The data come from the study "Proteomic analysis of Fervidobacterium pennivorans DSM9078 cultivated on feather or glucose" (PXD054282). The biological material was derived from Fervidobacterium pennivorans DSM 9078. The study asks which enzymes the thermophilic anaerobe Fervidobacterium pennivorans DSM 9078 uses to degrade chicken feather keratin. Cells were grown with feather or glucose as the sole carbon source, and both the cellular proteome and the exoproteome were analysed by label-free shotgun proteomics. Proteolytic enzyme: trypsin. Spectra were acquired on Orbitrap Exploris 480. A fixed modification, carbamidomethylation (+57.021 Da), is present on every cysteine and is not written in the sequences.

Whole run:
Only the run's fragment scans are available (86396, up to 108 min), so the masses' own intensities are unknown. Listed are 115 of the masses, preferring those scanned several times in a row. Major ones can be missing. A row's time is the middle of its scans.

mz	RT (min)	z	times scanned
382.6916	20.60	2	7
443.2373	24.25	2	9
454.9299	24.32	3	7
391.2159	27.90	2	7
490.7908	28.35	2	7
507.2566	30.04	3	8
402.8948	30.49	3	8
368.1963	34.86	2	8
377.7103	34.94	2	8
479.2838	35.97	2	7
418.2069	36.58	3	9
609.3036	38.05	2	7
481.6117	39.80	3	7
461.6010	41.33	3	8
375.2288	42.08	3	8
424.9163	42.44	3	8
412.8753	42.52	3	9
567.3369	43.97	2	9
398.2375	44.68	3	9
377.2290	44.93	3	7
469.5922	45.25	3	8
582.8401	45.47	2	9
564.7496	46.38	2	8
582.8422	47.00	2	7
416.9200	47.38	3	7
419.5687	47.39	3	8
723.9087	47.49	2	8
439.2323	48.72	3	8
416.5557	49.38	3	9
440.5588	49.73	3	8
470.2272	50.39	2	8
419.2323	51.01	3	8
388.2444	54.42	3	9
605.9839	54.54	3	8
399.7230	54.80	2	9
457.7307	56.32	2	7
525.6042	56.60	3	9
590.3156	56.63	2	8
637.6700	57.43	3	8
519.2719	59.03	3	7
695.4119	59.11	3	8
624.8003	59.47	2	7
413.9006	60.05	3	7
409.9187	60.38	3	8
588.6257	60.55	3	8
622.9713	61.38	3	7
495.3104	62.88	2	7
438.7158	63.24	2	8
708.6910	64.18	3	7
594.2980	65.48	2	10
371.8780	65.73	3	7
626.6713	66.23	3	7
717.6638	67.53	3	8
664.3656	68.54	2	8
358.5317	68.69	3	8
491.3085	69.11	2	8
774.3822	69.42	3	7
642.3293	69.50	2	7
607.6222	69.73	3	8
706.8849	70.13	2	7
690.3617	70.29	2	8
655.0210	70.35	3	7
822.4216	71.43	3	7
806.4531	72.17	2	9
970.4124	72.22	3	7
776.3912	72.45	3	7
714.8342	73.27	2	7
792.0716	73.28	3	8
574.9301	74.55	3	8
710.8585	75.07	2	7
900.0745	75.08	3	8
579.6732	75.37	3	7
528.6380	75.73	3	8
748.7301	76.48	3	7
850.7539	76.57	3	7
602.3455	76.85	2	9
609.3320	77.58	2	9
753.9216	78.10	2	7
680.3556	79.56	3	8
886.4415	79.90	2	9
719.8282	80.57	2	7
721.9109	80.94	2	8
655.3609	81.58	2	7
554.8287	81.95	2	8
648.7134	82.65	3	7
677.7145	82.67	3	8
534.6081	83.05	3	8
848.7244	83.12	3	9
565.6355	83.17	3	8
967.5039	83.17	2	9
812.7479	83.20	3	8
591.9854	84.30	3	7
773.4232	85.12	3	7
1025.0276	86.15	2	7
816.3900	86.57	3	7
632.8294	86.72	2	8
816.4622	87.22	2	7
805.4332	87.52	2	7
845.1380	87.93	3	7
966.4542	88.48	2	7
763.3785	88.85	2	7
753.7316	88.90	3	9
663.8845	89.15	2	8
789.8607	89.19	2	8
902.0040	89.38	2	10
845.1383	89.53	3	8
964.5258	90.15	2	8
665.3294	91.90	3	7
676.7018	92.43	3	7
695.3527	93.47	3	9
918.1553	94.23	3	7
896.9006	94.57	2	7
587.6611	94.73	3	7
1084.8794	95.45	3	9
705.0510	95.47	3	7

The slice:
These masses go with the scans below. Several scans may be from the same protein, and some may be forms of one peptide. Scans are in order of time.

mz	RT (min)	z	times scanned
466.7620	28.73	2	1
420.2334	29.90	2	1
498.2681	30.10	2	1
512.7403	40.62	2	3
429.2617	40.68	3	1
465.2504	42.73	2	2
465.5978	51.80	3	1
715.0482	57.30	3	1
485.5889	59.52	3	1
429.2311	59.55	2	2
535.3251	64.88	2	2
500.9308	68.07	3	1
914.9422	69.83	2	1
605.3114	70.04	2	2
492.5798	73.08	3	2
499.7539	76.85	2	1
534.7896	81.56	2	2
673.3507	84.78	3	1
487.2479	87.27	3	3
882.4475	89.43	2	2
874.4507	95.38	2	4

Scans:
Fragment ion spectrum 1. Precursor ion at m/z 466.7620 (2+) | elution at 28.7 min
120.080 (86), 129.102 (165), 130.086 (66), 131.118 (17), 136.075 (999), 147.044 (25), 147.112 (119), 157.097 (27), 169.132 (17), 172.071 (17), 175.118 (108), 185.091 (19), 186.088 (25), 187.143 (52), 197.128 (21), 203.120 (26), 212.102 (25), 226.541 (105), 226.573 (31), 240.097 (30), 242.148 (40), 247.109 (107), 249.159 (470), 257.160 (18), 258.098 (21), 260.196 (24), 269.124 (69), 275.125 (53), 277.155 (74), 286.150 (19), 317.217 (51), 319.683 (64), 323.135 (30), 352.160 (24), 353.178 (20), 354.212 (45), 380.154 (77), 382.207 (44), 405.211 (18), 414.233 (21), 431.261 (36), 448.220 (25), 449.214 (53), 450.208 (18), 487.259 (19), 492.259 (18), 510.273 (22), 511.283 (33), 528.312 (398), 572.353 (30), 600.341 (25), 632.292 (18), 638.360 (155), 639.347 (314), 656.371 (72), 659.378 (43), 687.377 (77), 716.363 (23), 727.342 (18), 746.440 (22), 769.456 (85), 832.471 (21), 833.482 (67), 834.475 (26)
Matches: {"YLQPNGIK": "99%"}
From: Signal peptidase I (Ferpe_0928, H9UBZ6)
Peak identities:
147.112  y1
260.196  y2
317.217  y3
431.261  y4
528.312  y5
656.371  y6
769.456  y7
277.155  b2
405.211  b3
129.102  y1-H2O
130.086  y1-NH3
414.233  y4-NH3
511.283  y5-NH3
639.347  y6-NH3
249.159  a2
172.071  internal NG
212.102  internal PN
242.148  internal LQ
269.124  internal PNG
382.207  internal PNGI
136.075  immonium Y

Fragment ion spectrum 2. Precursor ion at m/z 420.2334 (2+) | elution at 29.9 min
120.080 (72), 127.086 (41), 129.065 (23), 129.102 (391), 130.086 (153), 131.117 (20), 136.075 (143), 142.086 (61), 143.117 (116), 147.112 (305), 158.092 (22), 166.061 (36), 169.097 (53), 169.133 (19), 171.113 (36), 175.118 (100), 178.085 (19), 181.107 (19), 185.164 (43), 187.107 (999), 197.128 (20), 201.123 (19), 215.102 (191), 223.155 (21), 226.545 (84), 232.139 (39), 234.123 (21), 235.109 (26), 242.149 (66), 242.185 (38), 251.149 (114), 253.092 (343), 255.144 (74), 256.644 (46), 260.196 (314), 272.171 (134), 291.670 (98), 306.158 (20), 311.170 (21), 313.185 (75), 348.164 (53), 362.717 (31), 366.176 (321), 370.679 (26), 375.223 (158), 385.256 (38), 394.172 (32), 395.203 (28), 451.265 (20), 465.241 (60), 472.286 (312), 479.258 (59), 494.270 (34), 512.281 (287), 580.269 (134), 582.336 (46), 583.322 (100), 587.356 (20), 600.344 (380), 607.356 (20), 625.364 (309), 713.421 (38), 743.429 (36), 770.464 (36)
Matches: {"DVIHDLK": "95%"}
From: Uncharacterized protein (Ferpe_0214, H9UA22)
Peak identities:
147.112  y1
260.196  y2
375.223  y3
512.281  y4
256.644  y4++
625.364  y5
313.185  y5++
362.717  y6++
215.102  b2
465.241  b4
580.269  b5
129.102  y1-H2O
130.086  y1-NH3
242.185  y2-H2O
494.270  y4-H2O
607.356  y5-H2O
187.107  a2
223.155  internal IH-CO
251.149  internal IH
253.092  internal HD
366.176  internal IHD
479.258  internal IHDL

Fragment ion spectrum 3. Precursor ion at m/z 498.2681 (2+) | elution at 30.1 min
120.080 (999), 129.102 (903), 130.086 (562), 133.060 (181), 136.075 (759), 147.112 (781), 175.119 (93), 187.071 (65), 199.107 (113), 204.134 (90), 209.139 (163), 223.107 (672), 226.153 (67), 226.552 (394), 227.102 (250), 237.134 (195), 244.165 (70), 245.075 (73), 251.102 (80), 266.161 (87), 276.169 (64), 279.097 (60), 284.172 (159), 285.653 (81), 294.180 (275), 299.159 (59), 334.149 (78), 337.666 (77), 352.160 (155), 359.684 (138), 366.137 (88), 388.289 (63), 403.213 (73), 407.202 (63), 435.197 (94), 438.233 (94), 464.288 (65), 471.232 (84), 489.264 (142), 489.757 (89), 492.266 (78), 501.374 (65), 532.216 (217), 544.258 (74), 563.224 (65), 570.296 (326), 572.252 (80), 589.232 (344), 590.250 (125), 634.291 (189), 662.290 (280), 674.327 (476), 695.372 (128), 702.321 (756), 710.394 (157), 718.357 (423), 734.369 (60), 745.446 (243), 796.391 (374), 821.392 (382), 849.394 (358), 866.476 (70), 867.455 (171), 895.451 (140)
Matches: {"EGVFRYPK": "80%", "another sequence or form": "20%"}
From: Signal peptidase I (Ferpe_0928, H9UBZ6), if the peptide is right
Peak identities:
147.112  y1
244.165  y2
710.394  y5
866.476  y7
187.071  b2
129.102  y1-H2O
130.086  y1-NH3
226.153  y2-H2O
734.369  b6-H2O
489.264  p-H2O++
489.757  p-NH3++
120.080  immonium F
136.075  immonium Y
Probably co-isolated: HVDFYIPEAHHK/3 at m/z 498.25, with b2 237.134, y2 284.172, b3 352.160, y4 492.266, b5 662.290, y6 718.357

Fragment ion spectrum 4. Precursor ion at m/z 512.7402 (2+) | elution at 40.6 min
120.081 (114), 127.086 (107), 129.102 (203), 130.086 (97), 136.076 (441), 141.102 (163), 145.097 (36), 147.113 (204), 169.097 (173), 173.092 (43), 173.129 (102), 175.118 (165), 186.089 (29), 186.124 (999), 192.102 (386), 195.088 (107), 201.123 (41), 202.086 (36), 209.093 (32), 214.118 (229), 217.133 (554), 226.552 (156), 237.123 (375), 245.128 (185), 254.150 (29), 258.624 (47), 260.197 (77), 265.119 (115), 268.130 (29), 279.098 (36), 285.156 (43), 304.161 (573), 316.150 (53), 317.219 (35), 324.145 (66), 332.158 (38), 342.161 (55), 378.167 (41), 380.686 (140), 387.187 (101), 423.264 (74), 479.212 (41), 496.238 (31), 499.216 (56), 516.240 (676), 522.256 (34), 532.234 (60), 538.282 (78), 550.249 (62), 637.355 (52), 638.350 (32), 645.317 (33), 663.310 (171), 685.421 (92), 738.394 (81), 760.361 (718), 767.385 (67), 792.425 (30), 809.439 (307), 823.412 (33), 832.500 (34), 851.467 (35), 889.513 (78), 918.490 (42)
Matches: {"YTPFPDER": "95%"}
From: Signal peptidase I (Ferpe_0928, H9UBZ6)
Peak identities:
175.118  y1
304.161  y2
516.240  y4
258.624  y4++
663.310  y5
332.158  y5++
760.361  y6
380.686  y6++
265.119  b2
499.216  y4-NH3
237.123  a2
120.081  immonium F
136.076  immonium Y

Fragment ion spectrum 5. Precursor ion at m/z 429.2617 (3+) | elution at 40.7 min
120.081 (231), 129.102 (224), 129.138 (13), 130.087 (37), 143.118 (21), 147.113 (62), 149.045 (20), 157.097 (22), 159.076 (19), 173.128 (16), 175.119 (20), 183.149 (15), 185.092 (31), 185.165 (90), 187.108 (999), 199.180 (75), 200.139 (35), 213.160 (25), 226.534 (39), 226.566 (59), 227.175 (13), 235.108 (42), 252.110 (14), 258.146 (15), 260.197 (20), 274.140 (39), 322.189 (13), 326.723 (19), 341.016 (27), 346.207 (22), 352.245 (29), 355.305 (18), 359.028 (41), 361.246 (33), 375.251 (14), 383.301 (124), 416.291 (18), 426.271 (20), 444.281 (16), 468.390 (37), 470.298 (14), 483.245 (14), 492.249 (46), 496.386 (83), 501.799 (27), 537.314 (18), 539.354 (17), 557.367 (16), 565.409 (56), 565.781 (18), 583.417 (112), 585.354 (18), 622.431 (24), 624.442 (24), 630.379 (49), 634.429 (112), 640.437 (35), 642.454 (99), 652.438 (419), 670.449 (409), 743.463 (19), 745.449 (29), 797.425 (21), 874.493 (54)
Matches: {"LVAKEGDVITLK": "90%"}
From: Signal peptidase I (Ferpe_0928, H9UBZ6)
Peak identities:
147.113  y1
260.197  y2
361.246  y3
745.449  y7
874.493  y8
501.799  y9++
537.314  y10++
213.160  b2
129.102  y1-H2O
130.087  y1-NH3
185.165  a2

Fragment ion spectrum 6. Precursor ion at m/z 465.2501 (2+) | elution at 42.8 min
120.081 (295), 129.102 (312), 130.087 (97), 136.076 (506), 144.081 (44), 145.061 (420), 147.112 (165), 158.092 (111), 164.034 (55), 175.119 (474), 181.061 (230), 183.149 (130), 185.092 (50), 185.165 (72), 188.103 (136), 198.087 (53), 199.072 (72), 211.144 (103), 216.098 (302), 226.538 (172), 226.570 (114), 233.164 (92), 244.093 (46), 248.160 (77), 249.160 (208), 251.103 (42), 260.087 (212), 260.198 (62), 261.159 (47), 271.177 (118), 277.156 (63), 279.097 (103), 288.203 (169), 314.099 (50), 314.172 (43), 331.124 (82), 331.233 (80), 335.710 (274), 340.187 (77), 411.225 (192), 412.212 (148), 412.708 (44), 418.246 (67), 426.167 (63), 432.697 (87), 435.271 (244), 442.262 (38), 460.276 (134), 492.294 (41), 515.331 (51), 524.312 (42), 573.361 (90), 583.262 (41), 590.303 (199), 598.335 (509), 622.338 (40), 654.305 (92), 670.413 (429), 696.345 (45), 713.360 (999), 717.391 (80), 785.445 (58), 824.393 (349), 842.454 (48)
Matches: {"SGDPIEALK": "99%"}
From: Uncharacterized protein (Ferpe_0214, H9UA22)
Peak identities:
147.112  y1
260.198  y2
331.233  y3
460.276  y4
573.361  y5
670.413  y6
335.710  y6++
785.445  y7
842.454  y8
145.061  b2
260.087  b3
129.102  y1-H2O
130.087  y1-NH3
442.262  y4-H2O
314.172  internal IEA
340.187  internal PIE
411.225  internal PIEA
Probably co-isolated: SQDYFIR/2 at m/z 464.73, with y1 175.119, b2 216.098, y2 288.203, b3 331.124, y3 435.271, y4 598.335, y5 713.360

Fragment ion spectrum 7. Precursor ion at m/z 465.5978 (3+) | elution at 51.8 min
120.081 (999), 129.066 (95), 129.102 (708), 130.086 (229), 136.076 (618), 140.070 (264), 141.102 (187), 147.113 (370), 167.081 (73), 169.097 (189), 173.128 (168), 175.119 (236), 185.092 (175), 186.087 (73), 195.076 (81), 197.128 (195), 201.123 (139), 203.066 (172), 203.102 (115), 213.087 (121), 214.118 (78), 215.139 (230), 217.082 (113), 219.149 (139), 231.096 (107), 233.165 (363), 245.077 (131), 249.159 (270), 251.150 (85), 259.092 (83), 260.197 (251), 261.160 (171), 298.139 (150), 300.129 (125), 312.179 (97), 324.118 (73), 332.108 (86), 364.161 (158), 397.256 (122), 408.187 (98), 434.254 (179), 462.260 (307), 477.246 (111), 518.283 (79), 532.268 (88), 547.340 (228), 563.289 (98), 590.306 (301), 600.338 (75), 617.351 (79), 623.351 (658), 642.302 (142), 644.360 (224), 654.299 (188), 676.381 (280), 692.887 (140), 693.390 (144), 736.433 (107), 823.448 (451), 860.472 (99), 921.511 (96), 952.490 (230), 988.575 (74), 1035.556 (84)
Matches: {"LFVNGQIPEHLK": "99%"}
From: Signal peptidase I (Ferpe_0928, H9UBZ6)
Peak identities:
147.113  y1
260.197  y2
397.256  y3
623.351  y5
312.179  y5++
736.433  y6
921.511  y8
1035.556  y9
518.283  y9++
261.160  b2
129.102  y1-H2O
130.086  y1-NH3
233.165  a2
300.129  internal NGQ
364.161  internal PEH
477.246  internal IPEH
120.081  immonium F
Probably co-isolated: LSDEEFEIMKR/3 at m/z 466.23, with y1 175.119, b2 201.123, y3 434.254, y4 547.340, y5 676.381, y6 823.448, y7 952.490

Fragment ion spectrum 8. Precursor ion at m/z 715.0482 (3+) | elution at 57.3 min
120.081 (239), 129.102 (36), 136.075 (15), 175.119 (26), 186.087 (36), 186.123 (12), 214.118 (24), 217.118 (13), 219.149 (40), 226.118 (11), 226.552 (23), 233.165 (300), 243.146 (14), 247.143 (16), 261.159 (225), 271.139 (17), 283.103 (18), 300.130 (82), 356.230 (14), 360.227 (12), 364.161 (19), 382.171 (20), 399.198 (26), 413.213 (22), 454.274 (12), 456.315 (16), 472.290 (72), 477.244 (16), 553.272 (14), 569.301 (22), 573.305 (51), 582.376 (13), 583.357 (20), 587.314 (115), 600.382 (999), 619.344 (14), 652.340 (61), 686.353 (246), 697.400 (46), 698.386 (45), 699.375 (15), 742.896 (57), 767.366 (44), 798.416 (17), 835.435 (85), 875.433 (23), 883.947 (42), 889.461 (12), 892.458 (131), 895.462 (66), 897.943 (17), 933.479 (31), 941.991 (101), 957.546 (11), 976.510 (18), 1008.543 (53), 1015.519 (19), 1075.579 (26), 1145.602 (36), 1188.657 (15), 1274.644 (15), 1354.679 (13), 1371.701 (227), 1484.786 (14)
Compared with scan 7, this peptide measures about 748.35 Da heavier. The peaks in common include scan 7's b2. Moved by the same mass, divided by the ion's charge: that scan's y1 to 895.462 (y7 here), y2 to 1008.543 (y8 here), y3 to 1145.602 (y9 here), y5 to 1371.701 (y11 here), y5++ to 686.353 (y11++ here).
Matches: {"LFVNGQIPEHLKDVNYTR": "99%"}
From: Signal peptidase I (Ferpe_0928, H9UBZ6)
Peak identities:
175.119  y1
553.272  y4
652.340  y5
767.366  y6
895.462  y7
1008.543  y8
1145.602  y9
573.305  y9++
1274.644  y10
1371.701  y11
686.353  y11++
1484.786  y12
742.896  y12++
835.435  y14++
892.458  y15++
941.991  y16++
1015.519  y17++
261.159  b2
360.227  b3
1354.679  y11-NH3
798.416  y13-NH3++
883.947  y15-NH3++
933.479  y16-NH3++
243.146  b2-H2O
233.165  a2
186.087  internal GQ
186.123  internal VN-CO
214.118  internal VN
219.149  internal FV-CO
247.143  internal FV
271.139  internal VNG
300.130  internal NGQ
364.161  internal PEH
399.198  internal VNGQ
413.213  internal NGQI
477.244  internal IPEH
120.081  immonium F
136.075  immonium Y

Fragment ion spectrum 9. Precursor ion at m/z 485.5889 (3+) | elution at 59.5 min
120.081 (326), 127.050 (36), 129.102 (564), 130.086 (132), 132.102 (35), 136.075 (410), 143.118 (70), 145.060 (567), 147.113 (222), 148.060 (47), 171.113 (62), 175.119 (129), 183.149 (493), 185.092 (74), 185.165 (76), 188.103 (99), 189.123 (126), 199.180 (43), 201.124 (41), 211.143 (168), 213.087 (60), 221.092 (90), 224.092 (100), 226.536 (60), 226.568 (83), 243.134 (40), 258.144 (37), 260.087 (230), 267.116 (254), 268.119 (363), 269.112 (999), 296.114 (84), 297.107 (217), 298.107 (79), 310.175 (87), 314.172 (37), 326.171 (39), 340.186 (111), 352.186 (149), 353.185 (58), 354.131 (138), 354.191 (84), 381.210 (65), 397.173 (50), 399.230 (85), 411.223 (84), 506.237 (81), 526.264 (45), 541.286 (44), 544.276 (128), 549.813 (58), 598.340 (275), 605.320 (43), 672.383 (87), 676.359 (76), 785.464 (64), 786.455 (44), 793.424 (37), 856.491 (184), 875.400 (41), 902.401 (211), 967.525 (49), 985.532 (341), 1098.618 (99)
Relative to scan 6, this peptide measures about 525.26 Da heavier. Recurring here: scan 6's b2, b3 and y1. Shifted by that mass, divided by the ion's charge: scan 6's y3 to 856.491 (y7 here), y4 to 985.532 (y8 here), y5 to 1098.618 (y9 here), y6++ to 598.340 (y10++ here).
Matches: {"SGDPIEALKYAYK": "99%"}
From: Uncharacterized protein (Ferpe_0214, H9UA22)
Peak identities:
147.113  y1
310.175  y2
381.210  y3
544.276  y4
856.491  y7
985.532  y8
1098.618  y9
549.813  y9++
598.340  y10++
399.230  y10+++
145.060  b2
260.087  b3
129.102  y1-H2O
130.086  y1-NH3
526.264  y4-H2O
967.525  y8-H2O
127.050  b2-H2O
314.172  internal IEA
326.171  internal DPI
340.186  internal PIE
411.223  internal PIEA
136.075  immonium Y

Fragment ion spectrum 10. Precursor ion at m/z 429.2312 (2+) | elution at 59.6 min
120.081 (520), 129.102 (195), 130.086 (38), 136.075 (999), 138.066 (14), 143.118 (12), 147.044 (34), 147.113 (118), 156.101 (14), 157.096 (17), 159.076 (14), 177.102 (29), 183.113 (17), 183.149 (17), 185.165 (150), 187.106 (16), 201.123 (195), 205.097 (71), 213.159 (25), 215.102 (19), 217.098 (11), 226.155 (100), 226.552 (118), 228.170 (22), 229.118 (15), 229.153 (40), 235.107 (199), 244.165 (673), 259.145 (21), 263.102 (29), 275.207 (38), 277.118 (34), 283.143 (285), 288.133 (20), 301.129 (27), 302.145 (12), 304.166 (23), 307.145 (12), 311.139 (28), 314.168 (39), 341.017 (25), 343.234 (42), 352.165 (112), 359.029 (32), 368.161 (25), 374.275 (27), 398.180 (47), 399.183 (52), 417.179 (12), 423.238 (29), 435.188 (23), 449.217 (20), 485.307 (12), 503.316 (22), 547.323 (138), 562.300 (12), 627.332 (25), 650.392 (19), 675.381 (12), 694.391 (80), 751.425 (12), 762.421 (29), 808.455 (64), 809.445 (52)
Matches: {"YFGFVPK": "98%"}
From: Signal peptidase I (Ferpe_0928, H9UBZ6)
Peak identities:
147.113  y1
244.165  y2
343.234  y3
547.323  y5
694.391  y6
311.139  b2
368.161  b3
129.102  y1-H2O
130.086  y1-NH3
226.155  y2-H2O
283.143  a2
177.102  internal FG-CO
205.097  internal FG
304.166  internal GFV
352.165  internal FGF
120.081  immonium F
136.075  immonium Y

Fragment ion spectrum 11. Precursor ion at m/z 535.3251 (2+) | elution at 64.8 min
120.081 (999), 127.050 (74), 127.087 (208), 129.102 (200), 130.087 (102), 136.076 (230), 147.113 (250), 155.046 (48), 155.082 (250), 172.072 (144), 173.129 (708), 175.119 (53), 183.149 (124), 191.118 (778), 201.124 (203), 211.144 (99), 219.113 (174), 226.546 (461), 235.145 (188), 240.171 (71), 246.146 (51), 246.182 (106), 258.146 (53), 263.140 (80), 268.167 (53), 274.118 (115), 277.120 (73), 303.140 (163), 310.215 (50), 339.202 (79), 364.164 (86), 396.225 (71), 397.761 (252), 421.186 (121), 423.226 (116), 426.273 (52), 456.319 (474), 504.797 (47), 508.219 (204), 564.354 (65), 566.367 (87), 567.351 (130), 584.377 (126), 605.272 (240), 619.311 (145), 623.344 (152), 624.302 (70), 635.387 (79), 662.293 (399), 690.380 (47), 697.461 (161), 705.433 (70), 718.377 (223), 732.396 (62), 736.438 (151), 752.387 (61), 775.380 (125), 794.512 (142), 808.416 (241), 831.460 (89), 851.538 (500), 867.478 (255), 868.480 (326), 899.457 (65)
Matches: {"AFGPIQPLVK": "99%"}
From: Signal peptidase I (Ferpe_0928, H9UBZ6)
Peak identities:
147.113  y1
246.182  y2
456.319  y4
584.377  y5
697.461  y6
794.512  y7
397.761  y7++
851.538  y8
426.273  y8++
219.113  b2
129.102  y1-H2O
130.087  y1-NH3
567.351  y5-NH3
191.118  a2
268.167  internal GPI
310.215  internal PLV
339.202  internal PIQ
396.225  internal GPIQ
120.081  immonium F
Probably co-isolated: TVMTALIYR/2 at m/z 534.30, with y1 175.119, b2 201.124, y4 564.354, y5 635.387, y6 736.438, y7 867.478

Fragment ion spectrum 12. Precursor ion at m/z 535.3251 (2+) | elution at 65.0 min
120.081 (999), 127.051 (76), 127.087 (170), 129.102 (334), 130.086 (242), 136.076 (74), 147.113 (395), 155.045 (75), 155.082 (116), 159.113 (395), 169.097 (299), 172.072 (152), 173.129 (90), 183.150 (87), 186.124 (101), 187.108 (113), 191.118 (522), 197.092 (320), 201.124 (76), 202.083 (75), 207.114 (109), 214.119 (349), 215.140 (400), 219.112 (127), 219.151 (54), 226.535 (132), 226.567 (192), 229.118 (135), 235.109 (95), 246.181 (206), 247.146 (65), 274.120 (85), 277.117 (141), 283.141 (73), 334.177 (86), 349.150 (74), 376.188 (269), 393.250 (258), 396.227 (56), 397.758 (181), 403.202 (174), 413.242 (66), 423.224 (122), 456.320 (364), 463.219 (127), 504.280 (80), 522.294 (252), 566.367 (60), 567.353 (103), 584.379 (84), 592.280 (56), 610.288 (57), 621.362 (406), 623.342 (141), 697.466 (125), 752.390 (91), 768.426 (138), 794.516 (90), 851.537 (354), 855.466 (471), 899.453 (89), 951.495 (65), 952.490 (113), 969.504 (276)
The same precursor as scan 11 and at about the same time. Recurring here: scan 11's y1, y2, y4, y5, y6, y7, y7++ and y8.
Matches: {"AFGPIQPLVK": "99%"}
From: Signal peptidase I (Ferpe_0928, H9UBZ6)
Peak identities:
147.113  y1
246.181  y2
456.320  y4
584.379  y5
697.466  y6
794.516  y7
397.758  y7++
851.537  y8
219.112  b2
129.102  y1-H2O
130.086  y1-NH3
567.353  y5-NH3
191.118  a2
396.227  internal GPIQ
120.081  immonium F
Probably co-isolated: VNSFVEFVK/2 at m/z 534.79, with b2 214.119, y3 393.250, y4 522.294, y5 621.362, y6 768.426, y7 855.466, y8 969.504

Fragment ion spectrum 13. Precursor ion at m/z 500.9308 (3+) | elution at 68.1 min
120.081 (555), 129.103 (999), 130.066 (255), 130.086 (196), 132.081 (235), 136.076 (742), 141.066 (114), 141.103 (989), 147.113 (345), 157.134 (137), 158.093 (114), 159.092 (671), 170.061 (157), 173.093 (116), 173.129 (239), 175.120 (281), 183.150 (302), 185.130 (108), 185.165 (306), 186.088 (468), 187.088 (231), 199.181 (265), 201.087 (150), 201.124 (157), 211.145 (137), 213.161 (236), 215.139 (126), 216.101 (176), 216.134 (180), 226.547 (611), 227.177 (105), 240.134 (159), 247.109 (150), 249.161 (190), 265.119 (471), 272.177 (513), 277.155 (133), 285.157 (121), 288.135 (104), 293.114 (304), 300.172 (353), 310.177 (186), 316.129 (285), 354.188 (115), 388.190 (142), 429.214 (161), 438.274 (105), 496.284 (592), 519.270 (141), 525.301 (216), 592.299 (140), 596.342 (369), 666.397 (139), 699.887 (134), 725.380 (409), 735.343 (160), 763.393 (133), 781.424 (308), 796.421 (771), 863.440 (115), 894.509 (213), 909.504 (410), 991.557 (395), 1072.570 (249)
Matches: {"LWEYLAEASKYK": "99%"}
From: Signal peptidase I (Ferpe_0928, H9UBZ6)
Peak identities:
147.113  y1
310.177  y2
438.274  y3
525.301  y4
596.342  y5
725.380  y6
796.421  y7
909.504  y8
1072.570  y9
300.172  b2
429.214  b3
129.103  y1-H2O
130.086  y1-NH3
354.188  y6-H2O++
592.299  y10-H2O++
272.177  a2
136.076  immonium Y
159.092  immonium W
Probably co-isolated: ANVLLPLDTYVKR/3 at m/z 501.30, with y1 175.120, b2 186.088, b3 285.157, y5 666.397, y6 781.424, y7 894.509, y8 991.557

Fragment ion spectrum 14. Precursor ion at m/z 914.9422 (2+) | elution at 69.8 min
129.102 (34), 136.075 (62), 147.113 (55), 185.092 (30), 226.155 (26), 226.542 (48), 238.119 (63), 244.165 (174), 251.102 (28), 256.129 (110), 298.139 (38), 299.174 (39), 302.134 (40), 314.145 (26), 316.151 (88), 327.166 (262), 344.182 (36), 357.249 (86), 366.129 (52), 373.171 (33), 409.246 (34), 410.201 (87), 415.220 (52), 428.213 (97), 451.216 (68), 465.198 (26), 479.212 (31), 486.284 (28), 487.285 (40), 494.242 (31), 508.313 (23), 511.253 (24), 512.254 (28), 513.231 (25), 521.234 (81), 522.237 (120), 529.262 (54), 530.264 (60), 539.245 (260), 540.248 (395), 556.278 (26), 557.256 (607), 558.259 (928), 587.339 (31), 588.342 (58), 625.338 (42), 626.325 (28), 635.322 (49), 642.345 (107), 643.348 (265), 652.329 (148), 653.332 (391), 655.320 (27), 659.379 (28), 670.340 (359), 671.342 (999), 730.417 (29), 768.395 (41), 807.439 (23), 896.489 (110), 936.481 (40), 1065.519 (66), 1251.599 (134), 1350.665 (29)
Matches: {"LSDYVWEENGQVYVK": "90%"}
From: Signal peptidase I (Ferpe_0928, H9UBZ6)
Peak identities:
147.113  y1
409.246  y3
508.313  y4
807.439  y7
936.481  y8
1065.519  y9
1251.599  y10
1350.665  y11
316.151  b3
479.212  b4
129.102  y1-H2O
298.139  b3-H2O
451.216  a4
136.075  immonium Y

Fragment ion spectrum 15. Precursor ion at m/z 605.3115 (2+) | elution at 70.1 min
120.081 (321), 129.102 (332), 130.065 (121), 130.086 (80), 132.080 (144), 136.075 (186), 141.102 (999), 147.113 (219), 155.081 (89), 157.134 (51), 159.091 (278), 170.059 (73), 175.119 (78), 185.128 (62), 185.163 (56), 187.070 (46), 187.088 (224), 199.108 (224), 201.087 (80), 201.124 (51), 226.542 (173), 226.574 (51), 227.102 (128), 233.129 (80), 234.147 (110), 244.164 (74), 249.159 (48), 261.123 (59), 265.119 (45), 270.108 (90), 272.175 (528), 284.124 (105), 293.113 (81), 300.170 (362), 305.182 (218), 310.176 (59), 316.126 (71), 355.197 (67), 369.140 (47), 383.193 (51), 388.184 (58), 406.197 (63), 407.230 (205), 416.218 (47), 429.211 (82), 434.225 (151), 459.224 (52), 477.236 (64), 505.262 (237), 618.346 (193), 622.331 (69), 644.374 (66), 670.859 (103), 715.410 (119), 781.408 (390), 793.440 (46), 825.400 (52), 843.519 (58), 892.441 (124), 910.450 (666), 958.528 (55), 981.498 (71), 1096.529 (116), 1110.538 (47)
Compared with scan 13, this peptide measures about 291.16 Da lighter. The peaks in common include scan 13's b2, b3 and y1. Moved by the same mass: scan 13's y5 to 305.182 (y3 here), y6 to 434.225 (y4 here), y7 to 505.262 (y5 here), y8 to 618.346 (y6 here), y9 to 781.408 (y7 here).
Matches: {"LWEYLAEASK": "99%"}
From: Signal peptidase I (Ferpe_0928, H9UBZ6)
Peak identities:
147.113  y1
234.147  y2
305.182  y3
434.225  y4
505.262  y5
618.346  y6
781.408  y7
910.450  y8
1096.529  y9
300.170  b2
429.211  b3
129.102  y1-H2O
130.086  y1-NH3
416.218  y4-H2O
892.441  y8-H2O
272.175  a2
157.134  internal LA-CO
185.128  internal LA
201.087  internal AE
265.119  internal EY-CO
293.113  internal EY
316.126  internal WE
388.184  internal EYL-H2O
406.197  internal EYL
477.236  internal EYLA
136.075  immonium Y
159.091  immonium W

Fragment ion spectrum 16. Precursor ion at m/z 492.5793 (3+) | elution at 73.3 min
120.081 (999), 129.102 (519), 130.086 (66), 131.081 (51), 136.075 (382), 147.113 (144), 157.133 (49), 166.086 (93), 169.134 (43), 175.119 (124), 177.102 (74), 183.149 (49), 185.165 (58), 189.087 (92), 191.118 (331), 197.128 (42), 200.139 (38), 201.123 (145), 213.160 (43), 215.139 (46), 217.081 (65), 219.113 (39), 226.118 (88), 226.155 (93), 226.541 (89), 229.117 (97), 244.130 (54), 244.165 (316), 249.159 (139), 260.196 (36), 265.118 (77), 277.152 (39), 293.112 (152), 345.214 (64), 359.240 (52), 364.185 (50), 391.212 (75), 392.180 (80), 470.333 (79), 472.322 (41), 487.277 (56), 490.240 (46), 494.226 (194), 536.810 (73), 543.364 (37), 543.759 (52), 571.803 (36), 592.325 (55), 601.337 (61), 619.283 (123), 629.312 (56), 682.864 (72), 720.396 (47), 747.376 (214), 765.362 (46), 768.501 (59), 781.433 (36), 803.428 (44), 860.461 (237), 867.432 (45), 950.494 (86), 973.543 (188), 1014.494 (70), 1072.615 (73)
Matches: {"AFDKFM[Oxidation]DLFTPK": "99%"}
From: Signal peptidase I (Ferpe_0928, H9UBZ6)
Peak identities:
147.113  y1
244.165  y2
345.214  y3
720.396  y6
867.432  y7
1014.494  y8
571.803  y9++
629.312  y10++
219.113  b2
129.102  y1-H2O
130.086  y1-NH3
226.155  y2-H2O
803.428  y7-CH4SO
950.494  y8-CH4SO
191.118  a2
120.081  immonium F

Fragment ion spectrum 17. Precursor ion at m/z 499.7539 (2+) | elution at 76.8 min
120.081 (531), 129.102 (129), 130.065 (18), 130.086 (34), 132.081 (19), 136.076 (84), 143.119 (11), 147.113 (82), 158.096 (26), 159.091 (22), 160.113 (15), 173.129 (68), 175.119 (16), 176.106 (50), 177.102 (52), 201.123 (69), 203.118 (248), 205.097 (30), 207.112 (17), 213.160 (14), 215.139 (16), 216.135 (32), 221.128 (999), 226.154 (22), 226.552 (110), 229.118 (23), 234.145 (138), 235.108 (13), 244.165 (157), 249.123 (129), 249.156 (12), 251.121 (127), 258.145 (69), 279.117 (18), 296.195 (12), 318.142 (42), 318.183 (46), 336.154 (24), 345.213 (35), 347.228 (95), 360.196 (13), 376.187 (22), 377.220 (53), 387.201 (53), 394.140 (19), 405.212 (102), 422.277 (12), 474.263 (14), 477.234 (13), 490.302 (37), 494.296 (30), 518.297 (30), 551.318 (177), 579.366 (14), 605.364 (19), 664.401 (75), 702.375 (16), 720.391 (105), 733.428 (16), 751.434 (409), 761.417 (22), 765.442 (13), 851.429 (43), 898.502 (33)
Against scan 16, the neutral mass is about 477.22 Da lighter. Recurring here: scan 16's y1, y2, y3 and y6.
Matches: {"FMDLFTPK": "99%"}
From: Signal peptidase I (Ferpe_0928, H9UBZ6)
Peak identities:
147.113  y1
244.165  y2
345.213  y3
605.364  y5
720.391  y6
851.429  y7
279.117  b2
394.140  b3
129.102  y1-H2O
130.086  y1-NH3
226.154  y2-H2O
702.375  y6-H2O
251.121  a2
376.187  internal DLF
477.234  internal DLFT
120.081  immonium F
Probably co-isolated: TFSIGFLSK/2 at m/z 500.28, with y2 234.145, b2 249.123, b3 336.154, y3 347.228, y4 494.296, y5 551.318, y6 664.401, y7 751.434, y8 898.502

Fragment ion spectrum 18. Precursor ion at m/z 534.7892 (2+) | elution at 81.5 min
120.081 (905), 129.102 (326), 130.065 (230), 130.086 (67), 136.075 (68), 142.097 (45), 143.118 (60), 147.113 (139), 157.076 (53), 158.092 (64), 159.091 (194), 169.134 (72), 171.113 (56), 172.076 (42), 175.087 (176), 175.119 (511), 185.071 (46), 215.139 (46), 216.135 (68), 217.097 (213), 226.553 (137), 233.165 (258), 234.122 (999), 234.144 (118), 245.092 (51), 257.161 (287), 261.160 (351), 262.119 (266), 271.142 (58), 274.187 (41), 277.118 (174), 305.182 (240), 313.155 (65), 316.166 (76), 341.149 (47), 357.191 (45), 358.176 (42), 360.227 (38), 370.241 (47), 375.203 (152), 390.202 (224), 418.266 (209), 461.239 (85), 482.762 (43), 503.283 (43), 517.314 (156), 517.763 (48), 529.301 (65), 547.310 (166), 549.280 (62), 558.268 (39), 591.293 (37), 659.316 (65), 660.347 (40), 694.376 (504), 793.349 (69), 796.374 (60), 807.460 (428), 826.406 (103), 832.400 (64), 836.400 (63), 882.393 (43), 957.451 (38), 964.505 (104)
Matches: {"NFLFELASK": "99%"}
From: Signal peptidase I (Ferpe_0928, H9UBZ6)
Peak identities:
147.113  y1
234.144  y2
305.182  y3
418.266  y4
547.310  y5
694.376  y6
807.460  y7
262.119  b2
375.203  b3
129.102  y1-H2O
130.086  y1-NH3
216.135  y2-H2O
529.301  y5-H2O
245.092  b2-NH3
357.191  b3-H2O
358.176  b3-NH3
234.122  a2
233.165  internal FL-CO
261.160  internal FL
277.118  internal FE
390.202  internal LFE
461.239  internal FELA
503.283  internal LFEL
120.081  immonium F

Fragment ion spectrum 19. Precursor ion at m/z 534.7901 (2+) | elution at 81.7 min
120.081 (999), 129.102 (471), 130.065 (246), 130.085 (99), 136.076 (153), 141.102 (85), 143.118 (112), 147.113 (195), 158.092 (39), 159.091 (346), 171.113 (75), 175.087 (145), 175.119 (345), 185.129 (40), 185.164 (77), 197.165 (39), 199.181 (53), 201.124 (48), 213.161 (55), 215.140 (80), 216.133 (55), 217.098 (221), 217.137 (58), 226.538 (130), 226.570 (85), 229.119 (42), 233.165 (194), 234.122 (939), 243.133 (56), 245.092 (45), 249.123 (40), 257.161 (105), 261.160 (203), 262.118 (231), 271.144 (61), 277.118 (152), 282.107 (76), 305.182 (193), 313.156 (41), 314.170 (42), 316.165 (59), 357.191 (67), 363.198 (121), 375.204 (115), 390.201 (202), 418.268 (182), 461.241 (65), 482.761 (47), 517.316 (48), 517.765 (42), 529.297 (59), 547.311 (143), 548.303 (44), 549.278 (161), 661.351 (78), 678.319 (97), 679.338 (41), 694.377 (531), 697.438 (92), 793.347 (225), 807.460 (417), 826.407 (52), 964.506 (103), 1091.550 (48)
Same precursor as scan 18 and at about the same time. Shared peaks include scan 18's b2, b3, y1, y3, y4, y5, y6 and y7.
Matches: {"NFLFELASK": "99%"}
From: Signal peptidase I (Ferpe_0928, H9UBZ6)
Peak identities:
147.113  y1
305.182  y3
418.268  y4
547.311  y5
694.377  y6
807.460  y7
262.118  b2
375.204  b3
129.102  y1-H2O
130.085  y1-NH3
216.133  y2-H2O
201.124  y4-NH3++
529.297  y5-H2O
245.092  b2-NH3
357.191  b3-H2O
234.122  a2
185.129  internal LA
215.140  internal EL-CO
233.165  internal FL-CO
243.133  internal EL
249.123  internal FE-CO
261.160  internal FL
277.118  internal FE
314.170  internal ELA
390.201  internal LFE
461.241  internal FELA
120.081  immonium F

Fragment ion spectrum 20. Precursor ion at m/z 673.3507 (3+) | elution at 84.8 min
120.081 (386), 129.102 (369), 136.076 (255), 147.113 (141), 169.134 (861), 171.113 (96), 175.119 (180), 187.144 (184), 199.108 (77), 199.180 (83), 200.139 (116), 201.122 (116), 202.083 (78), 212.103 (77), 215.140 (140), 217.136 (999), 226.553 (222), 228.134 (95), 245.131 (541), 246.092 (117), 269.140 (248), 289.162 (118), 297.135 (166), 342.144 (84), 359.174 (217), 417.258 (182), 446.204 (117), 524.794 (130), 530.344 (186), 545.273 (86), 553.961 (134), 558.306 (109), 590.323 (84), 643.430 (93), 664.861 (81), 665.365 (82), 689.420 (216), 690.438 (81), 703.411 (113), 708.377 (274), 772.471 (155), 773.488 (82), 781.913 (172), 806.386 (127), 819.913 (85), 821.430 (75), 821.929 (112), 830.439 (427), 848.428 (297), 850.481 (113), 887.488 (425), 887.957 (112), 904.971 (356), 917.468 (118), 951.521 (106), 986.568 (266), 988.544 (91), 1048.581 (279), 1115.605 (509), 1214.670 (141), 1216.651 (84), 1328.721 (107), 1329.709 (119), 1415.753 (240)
Matches: {"LMNPFSNVEVDEIIKNR": "99%"}
From: Uncharacterized protein (Ferpe_0214, H9UA22)
Peak identities:
175.119  y1
289.162  y2
417.258  y3
530.344  y4
643.430  y5
772.471  y6
887.488  y7
986.568  y8
1115.605  y9
558.306  y9++
1214.670  y10
1328.721  y11
664.861  y11++
1415.753  y12
708.377  y12++
781.913  y13++
830.439  y14++
553.961  y14+++
245.131  b2
359.174  b3
821.430  y14-H2O++
821.929  y14-NH3++
342.144  b3-NH3
217.136  a2
202.083  internal SN
212.103  internal NP
246.092  internal MN
446.204  internal NPFS
545.273  internal PFSNV
120.081  immonium F
665.365  y11++ isotope

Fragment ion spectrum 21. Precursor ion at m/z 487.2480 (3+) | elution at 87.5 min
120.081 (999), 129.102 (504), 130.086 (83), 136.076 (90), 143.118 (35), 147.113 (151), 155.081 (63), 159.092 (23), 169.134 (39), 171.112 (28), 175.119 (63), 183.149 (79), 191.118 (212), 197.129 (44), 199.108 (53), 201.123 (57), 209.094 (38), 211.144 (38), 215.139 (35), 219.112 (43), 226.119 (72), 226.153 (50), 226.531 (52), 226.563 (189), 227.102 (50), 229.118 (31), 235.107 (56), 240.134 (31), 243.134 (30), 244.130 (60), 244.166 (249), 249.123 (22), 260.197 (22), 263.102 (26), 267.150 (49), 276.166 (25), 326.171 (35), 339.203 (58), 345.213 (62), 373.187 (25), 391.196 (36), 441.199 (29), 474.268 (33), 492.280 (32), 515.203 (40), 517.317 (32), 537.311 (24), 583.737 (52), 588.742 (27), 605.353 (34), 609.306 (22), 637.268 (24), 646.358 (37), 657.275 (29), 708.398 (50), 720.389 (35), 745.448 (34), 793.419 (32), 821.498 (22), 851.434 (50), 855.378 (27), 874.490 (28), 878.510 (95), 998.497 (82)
Relative to scan 16, this peptide measures about 15.99 Da lighter. Recurring here: scan 16's b2, y1, y2, y3 and y6. Moved by the same mass: that scan's y7 to 851.434, y8 to 998.497.
Matches: {"AFDKFMDLFTPK": "99%"}
From: Signal peptidase I (Ferpe_0928, H9UBZ6)
Peak identities:
147.113  y1
244.166  y2
345.213  y3
492.280  y4
720.389  y6
851.434  y7
998.497  y8
219.112  b2
609.306  b5
855.378  b7
129.102  y1-H2O
130.086  y1-NH3
226.153  y2-H2O
474.268  y4-H2O
191.118  a2
171.112  internal TP-CO
199.108  internal TP
201.123  internal DL-CO
229.118  internal DL
235.107  internal FD-CO
244.130  internal DK
249.123  internal FT
263.102  internal FD
391.196  internal FDK
120.081  immonium F

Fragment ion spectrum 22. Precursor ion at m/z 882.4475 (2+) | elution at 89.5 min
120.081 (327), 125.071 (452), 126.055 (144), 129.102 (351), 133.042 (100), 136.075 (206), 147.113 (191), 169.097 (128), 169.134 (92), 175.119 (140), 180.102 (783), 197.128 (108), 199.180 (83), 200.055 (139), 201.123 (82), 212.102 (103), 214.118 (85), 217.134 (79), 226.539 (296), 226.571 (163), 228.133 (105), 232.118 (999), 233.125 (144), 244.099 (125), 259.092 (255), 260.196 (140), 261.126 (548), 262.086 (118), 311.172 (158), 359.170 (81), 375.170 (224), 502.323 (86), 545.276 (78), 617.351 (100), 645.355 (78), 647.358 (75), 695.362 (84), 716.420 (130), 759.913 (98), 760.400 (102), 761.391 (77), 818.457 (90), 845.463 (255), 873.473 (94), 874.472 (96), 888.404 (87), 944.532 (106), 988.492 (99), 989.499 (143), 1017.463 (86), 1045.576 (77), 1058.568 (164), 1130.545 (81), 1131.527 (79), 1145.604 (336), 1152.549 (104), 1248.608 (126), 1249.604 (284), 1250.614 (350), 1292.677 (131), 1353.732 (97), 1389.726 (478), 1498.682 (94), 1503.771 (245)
Matches: {"LM[Oxidation]NPFSNVEVDEIIK": "99%"}
From: Uncharacterized protein (Ferpe_0214, H9UA22)
Peak identities:
147.113  y1
260.196  y2
502.323  y4
617.351  y5
716.420  y6
845.463  y7
944.532  y8
1058.568  y9
1145.604  y10
1292.677  y11
1389.726  y12
695.362  y12++
1503.771  y13
261.126  b2
375.170  b3
129.102  y1-H2O
197.128  b2-CH4SO
311.172  b3-CH4SO
359.170  internal NPF
545.276  internal PFSNV
120.081  immonium F

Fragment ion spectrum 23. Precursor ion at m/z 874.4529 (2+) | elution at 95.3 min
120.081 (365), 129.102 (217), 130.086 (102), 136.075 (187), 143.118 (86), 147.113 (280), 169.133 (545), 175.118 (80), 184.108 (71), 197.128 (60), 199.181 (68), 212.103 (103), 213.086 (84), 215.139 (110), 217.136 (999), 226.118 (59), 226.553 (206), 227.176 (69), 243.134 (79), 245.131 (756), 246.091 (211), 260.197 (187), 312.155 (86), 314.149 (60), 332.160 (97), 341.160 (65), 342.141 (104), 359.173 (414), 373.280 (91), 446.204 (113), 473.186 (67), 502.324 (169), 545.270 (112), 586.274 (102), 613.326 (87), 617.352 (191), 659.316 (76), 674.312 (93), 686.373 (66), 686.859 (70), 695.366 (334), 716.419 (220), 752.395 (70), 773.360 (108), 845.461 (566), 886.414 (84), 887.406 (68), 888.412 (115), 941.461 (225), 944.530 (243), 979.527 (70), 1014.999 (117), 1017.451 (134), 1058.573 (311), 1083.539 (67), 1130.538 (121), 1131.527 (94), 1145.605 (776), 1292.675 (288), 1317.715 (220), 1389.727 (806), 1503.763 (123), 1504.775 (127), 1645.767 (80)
Relative to scan 22, this peptide measures about 15.99 Da lighter. Shared peaks include scan 22's y7, y8, y9, y10, y11, y12, y12++ and y13. Shifted by that mass: scan 22's b2 to 245.131, b3 to 359.173.
Matches: {"LMNPFSNVEVDEIIK": "99%"}
From: Uncharacterized protein (Ferpe_0214, H9UA22)
Peak identities:
147.113  y1
260.197  y2
373.280  y3
502.324  y4
617.352  y5
716.419  y6
845.461  y7
944.530  y8
1058.573  y9
1145.605  y10
1292.675  y11
1389.727  y12
695.366  y12++
1503.763  y13
752.395  y13++
245.131  b2
359.173  b3
129.102  y1-H2O
130.086  y1-NH3
686.859  y12-NH3++
341.160  b3-H2O
586.274  b5-NH3
886.414  b8-NH3
217.136  a2
184.108  internal NP-CO
199.181  internal II-CO
212.103  internal NP
215.139  internal EI-CO
227.176  internal II
243.134  internal EI
246.091  internal MN
314.149  internal PFS-H2O
332.160  internal PFS
446.204  internal NPFS
473.186  internal EVDE
545.270  internal PFSNV
674.312  internal PFSNVE
120.081  immonium F
1504.775  y13 isotope

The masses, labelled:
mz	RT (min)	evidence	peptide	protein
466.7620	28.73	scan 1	YLQPNGIK	Signal peptidase I (H9UBZ6)
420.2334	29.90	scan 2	DVIHDLK	Uncharacterized protein (H9UA22)
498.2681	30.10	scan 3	EGVFRYPK (uncertain)	Signal peptidase I (H9UBZ6), if the peptide is right
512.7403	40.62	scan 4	YTPFPDER	Signal peptidase I (H9UBZ6)
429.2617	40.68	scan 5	LVAKEGDVITLK	Signal peptidase I (H9UBZ6)
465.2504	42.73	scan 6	SGDPIEALK	Uncharacterized protein (H9UA22)
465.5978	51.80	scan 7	LFVNGQIPEHLK	Signal peptidase I (H9UBZ6)
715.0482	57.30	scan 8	LFVNGQIPEHLKDVNYTR	Signal peptidase I (H9UBZ6)
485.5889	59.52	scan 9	SGDPIEALKYAYK	Uncharacterized protein (H9UA22)
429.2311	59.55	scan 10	YFGFVPK	Signal peptidase I (H9UBZ6)
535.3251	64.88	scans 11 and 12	AFGPIQPLVK	Signal peptidase I (H9UBZ6)
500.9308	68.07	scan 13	LWEYLAEASKYK	Signal peptidase I (H9UBZ6)
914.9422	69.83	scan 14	LSDYVWEENGQVYVK	Signal peptidase I (H9UBZ6)
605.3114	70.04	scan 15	LWEYLAEASK	Signal peptidase I (H9UBZ6)
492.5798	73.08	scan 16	AFDKFM[Oxidation]DLFTPK	Signal peptidase I (H9UBZ6)
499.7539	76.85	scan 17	FMDLFTPK	Signal peptidase I (H9UBZ6)
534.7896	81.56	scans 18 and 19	NFLFELASK	Signal peptidase I (H9UBZ6)
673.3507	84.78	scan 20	LMNPFSNVEVDEIIKNR	Uncharacterized protein (H9UA22)
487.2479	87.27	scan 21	AFDKFMDLFTPK	Signal peptidase I (H9UBZ6)
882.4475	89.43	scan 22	LM[Oxidation]NPFSNVEVDEIIK	Uncharacterized protein (H9UA22)
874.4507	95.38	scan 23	LMNPFSNVEVDEIIK	Uncharacterized protein (H9UA22)

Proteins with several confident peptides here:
- Scans 1, 4, 5, 7, 8, 10, 11, 12, 13, 14, 15, 16, 17, 18, 19 and 21: 13 peptides of Signal peptidase I (Ferpe_0928, H9UBZ6). These scans cover residues 82-89, 96-107, 119-130, 138-155, 164-175, 183-191, 223-245, 266-272 and 288-297 of its 300 residues. Scan 3 may belong here too.
- Scans 2, 6, 9, 20, 22 and 23: 5 peptides of Uncharacterized protein (Ferpe_0214, H9UA22). These scans cover residues 73-79 and 151-180 of its 195 residues.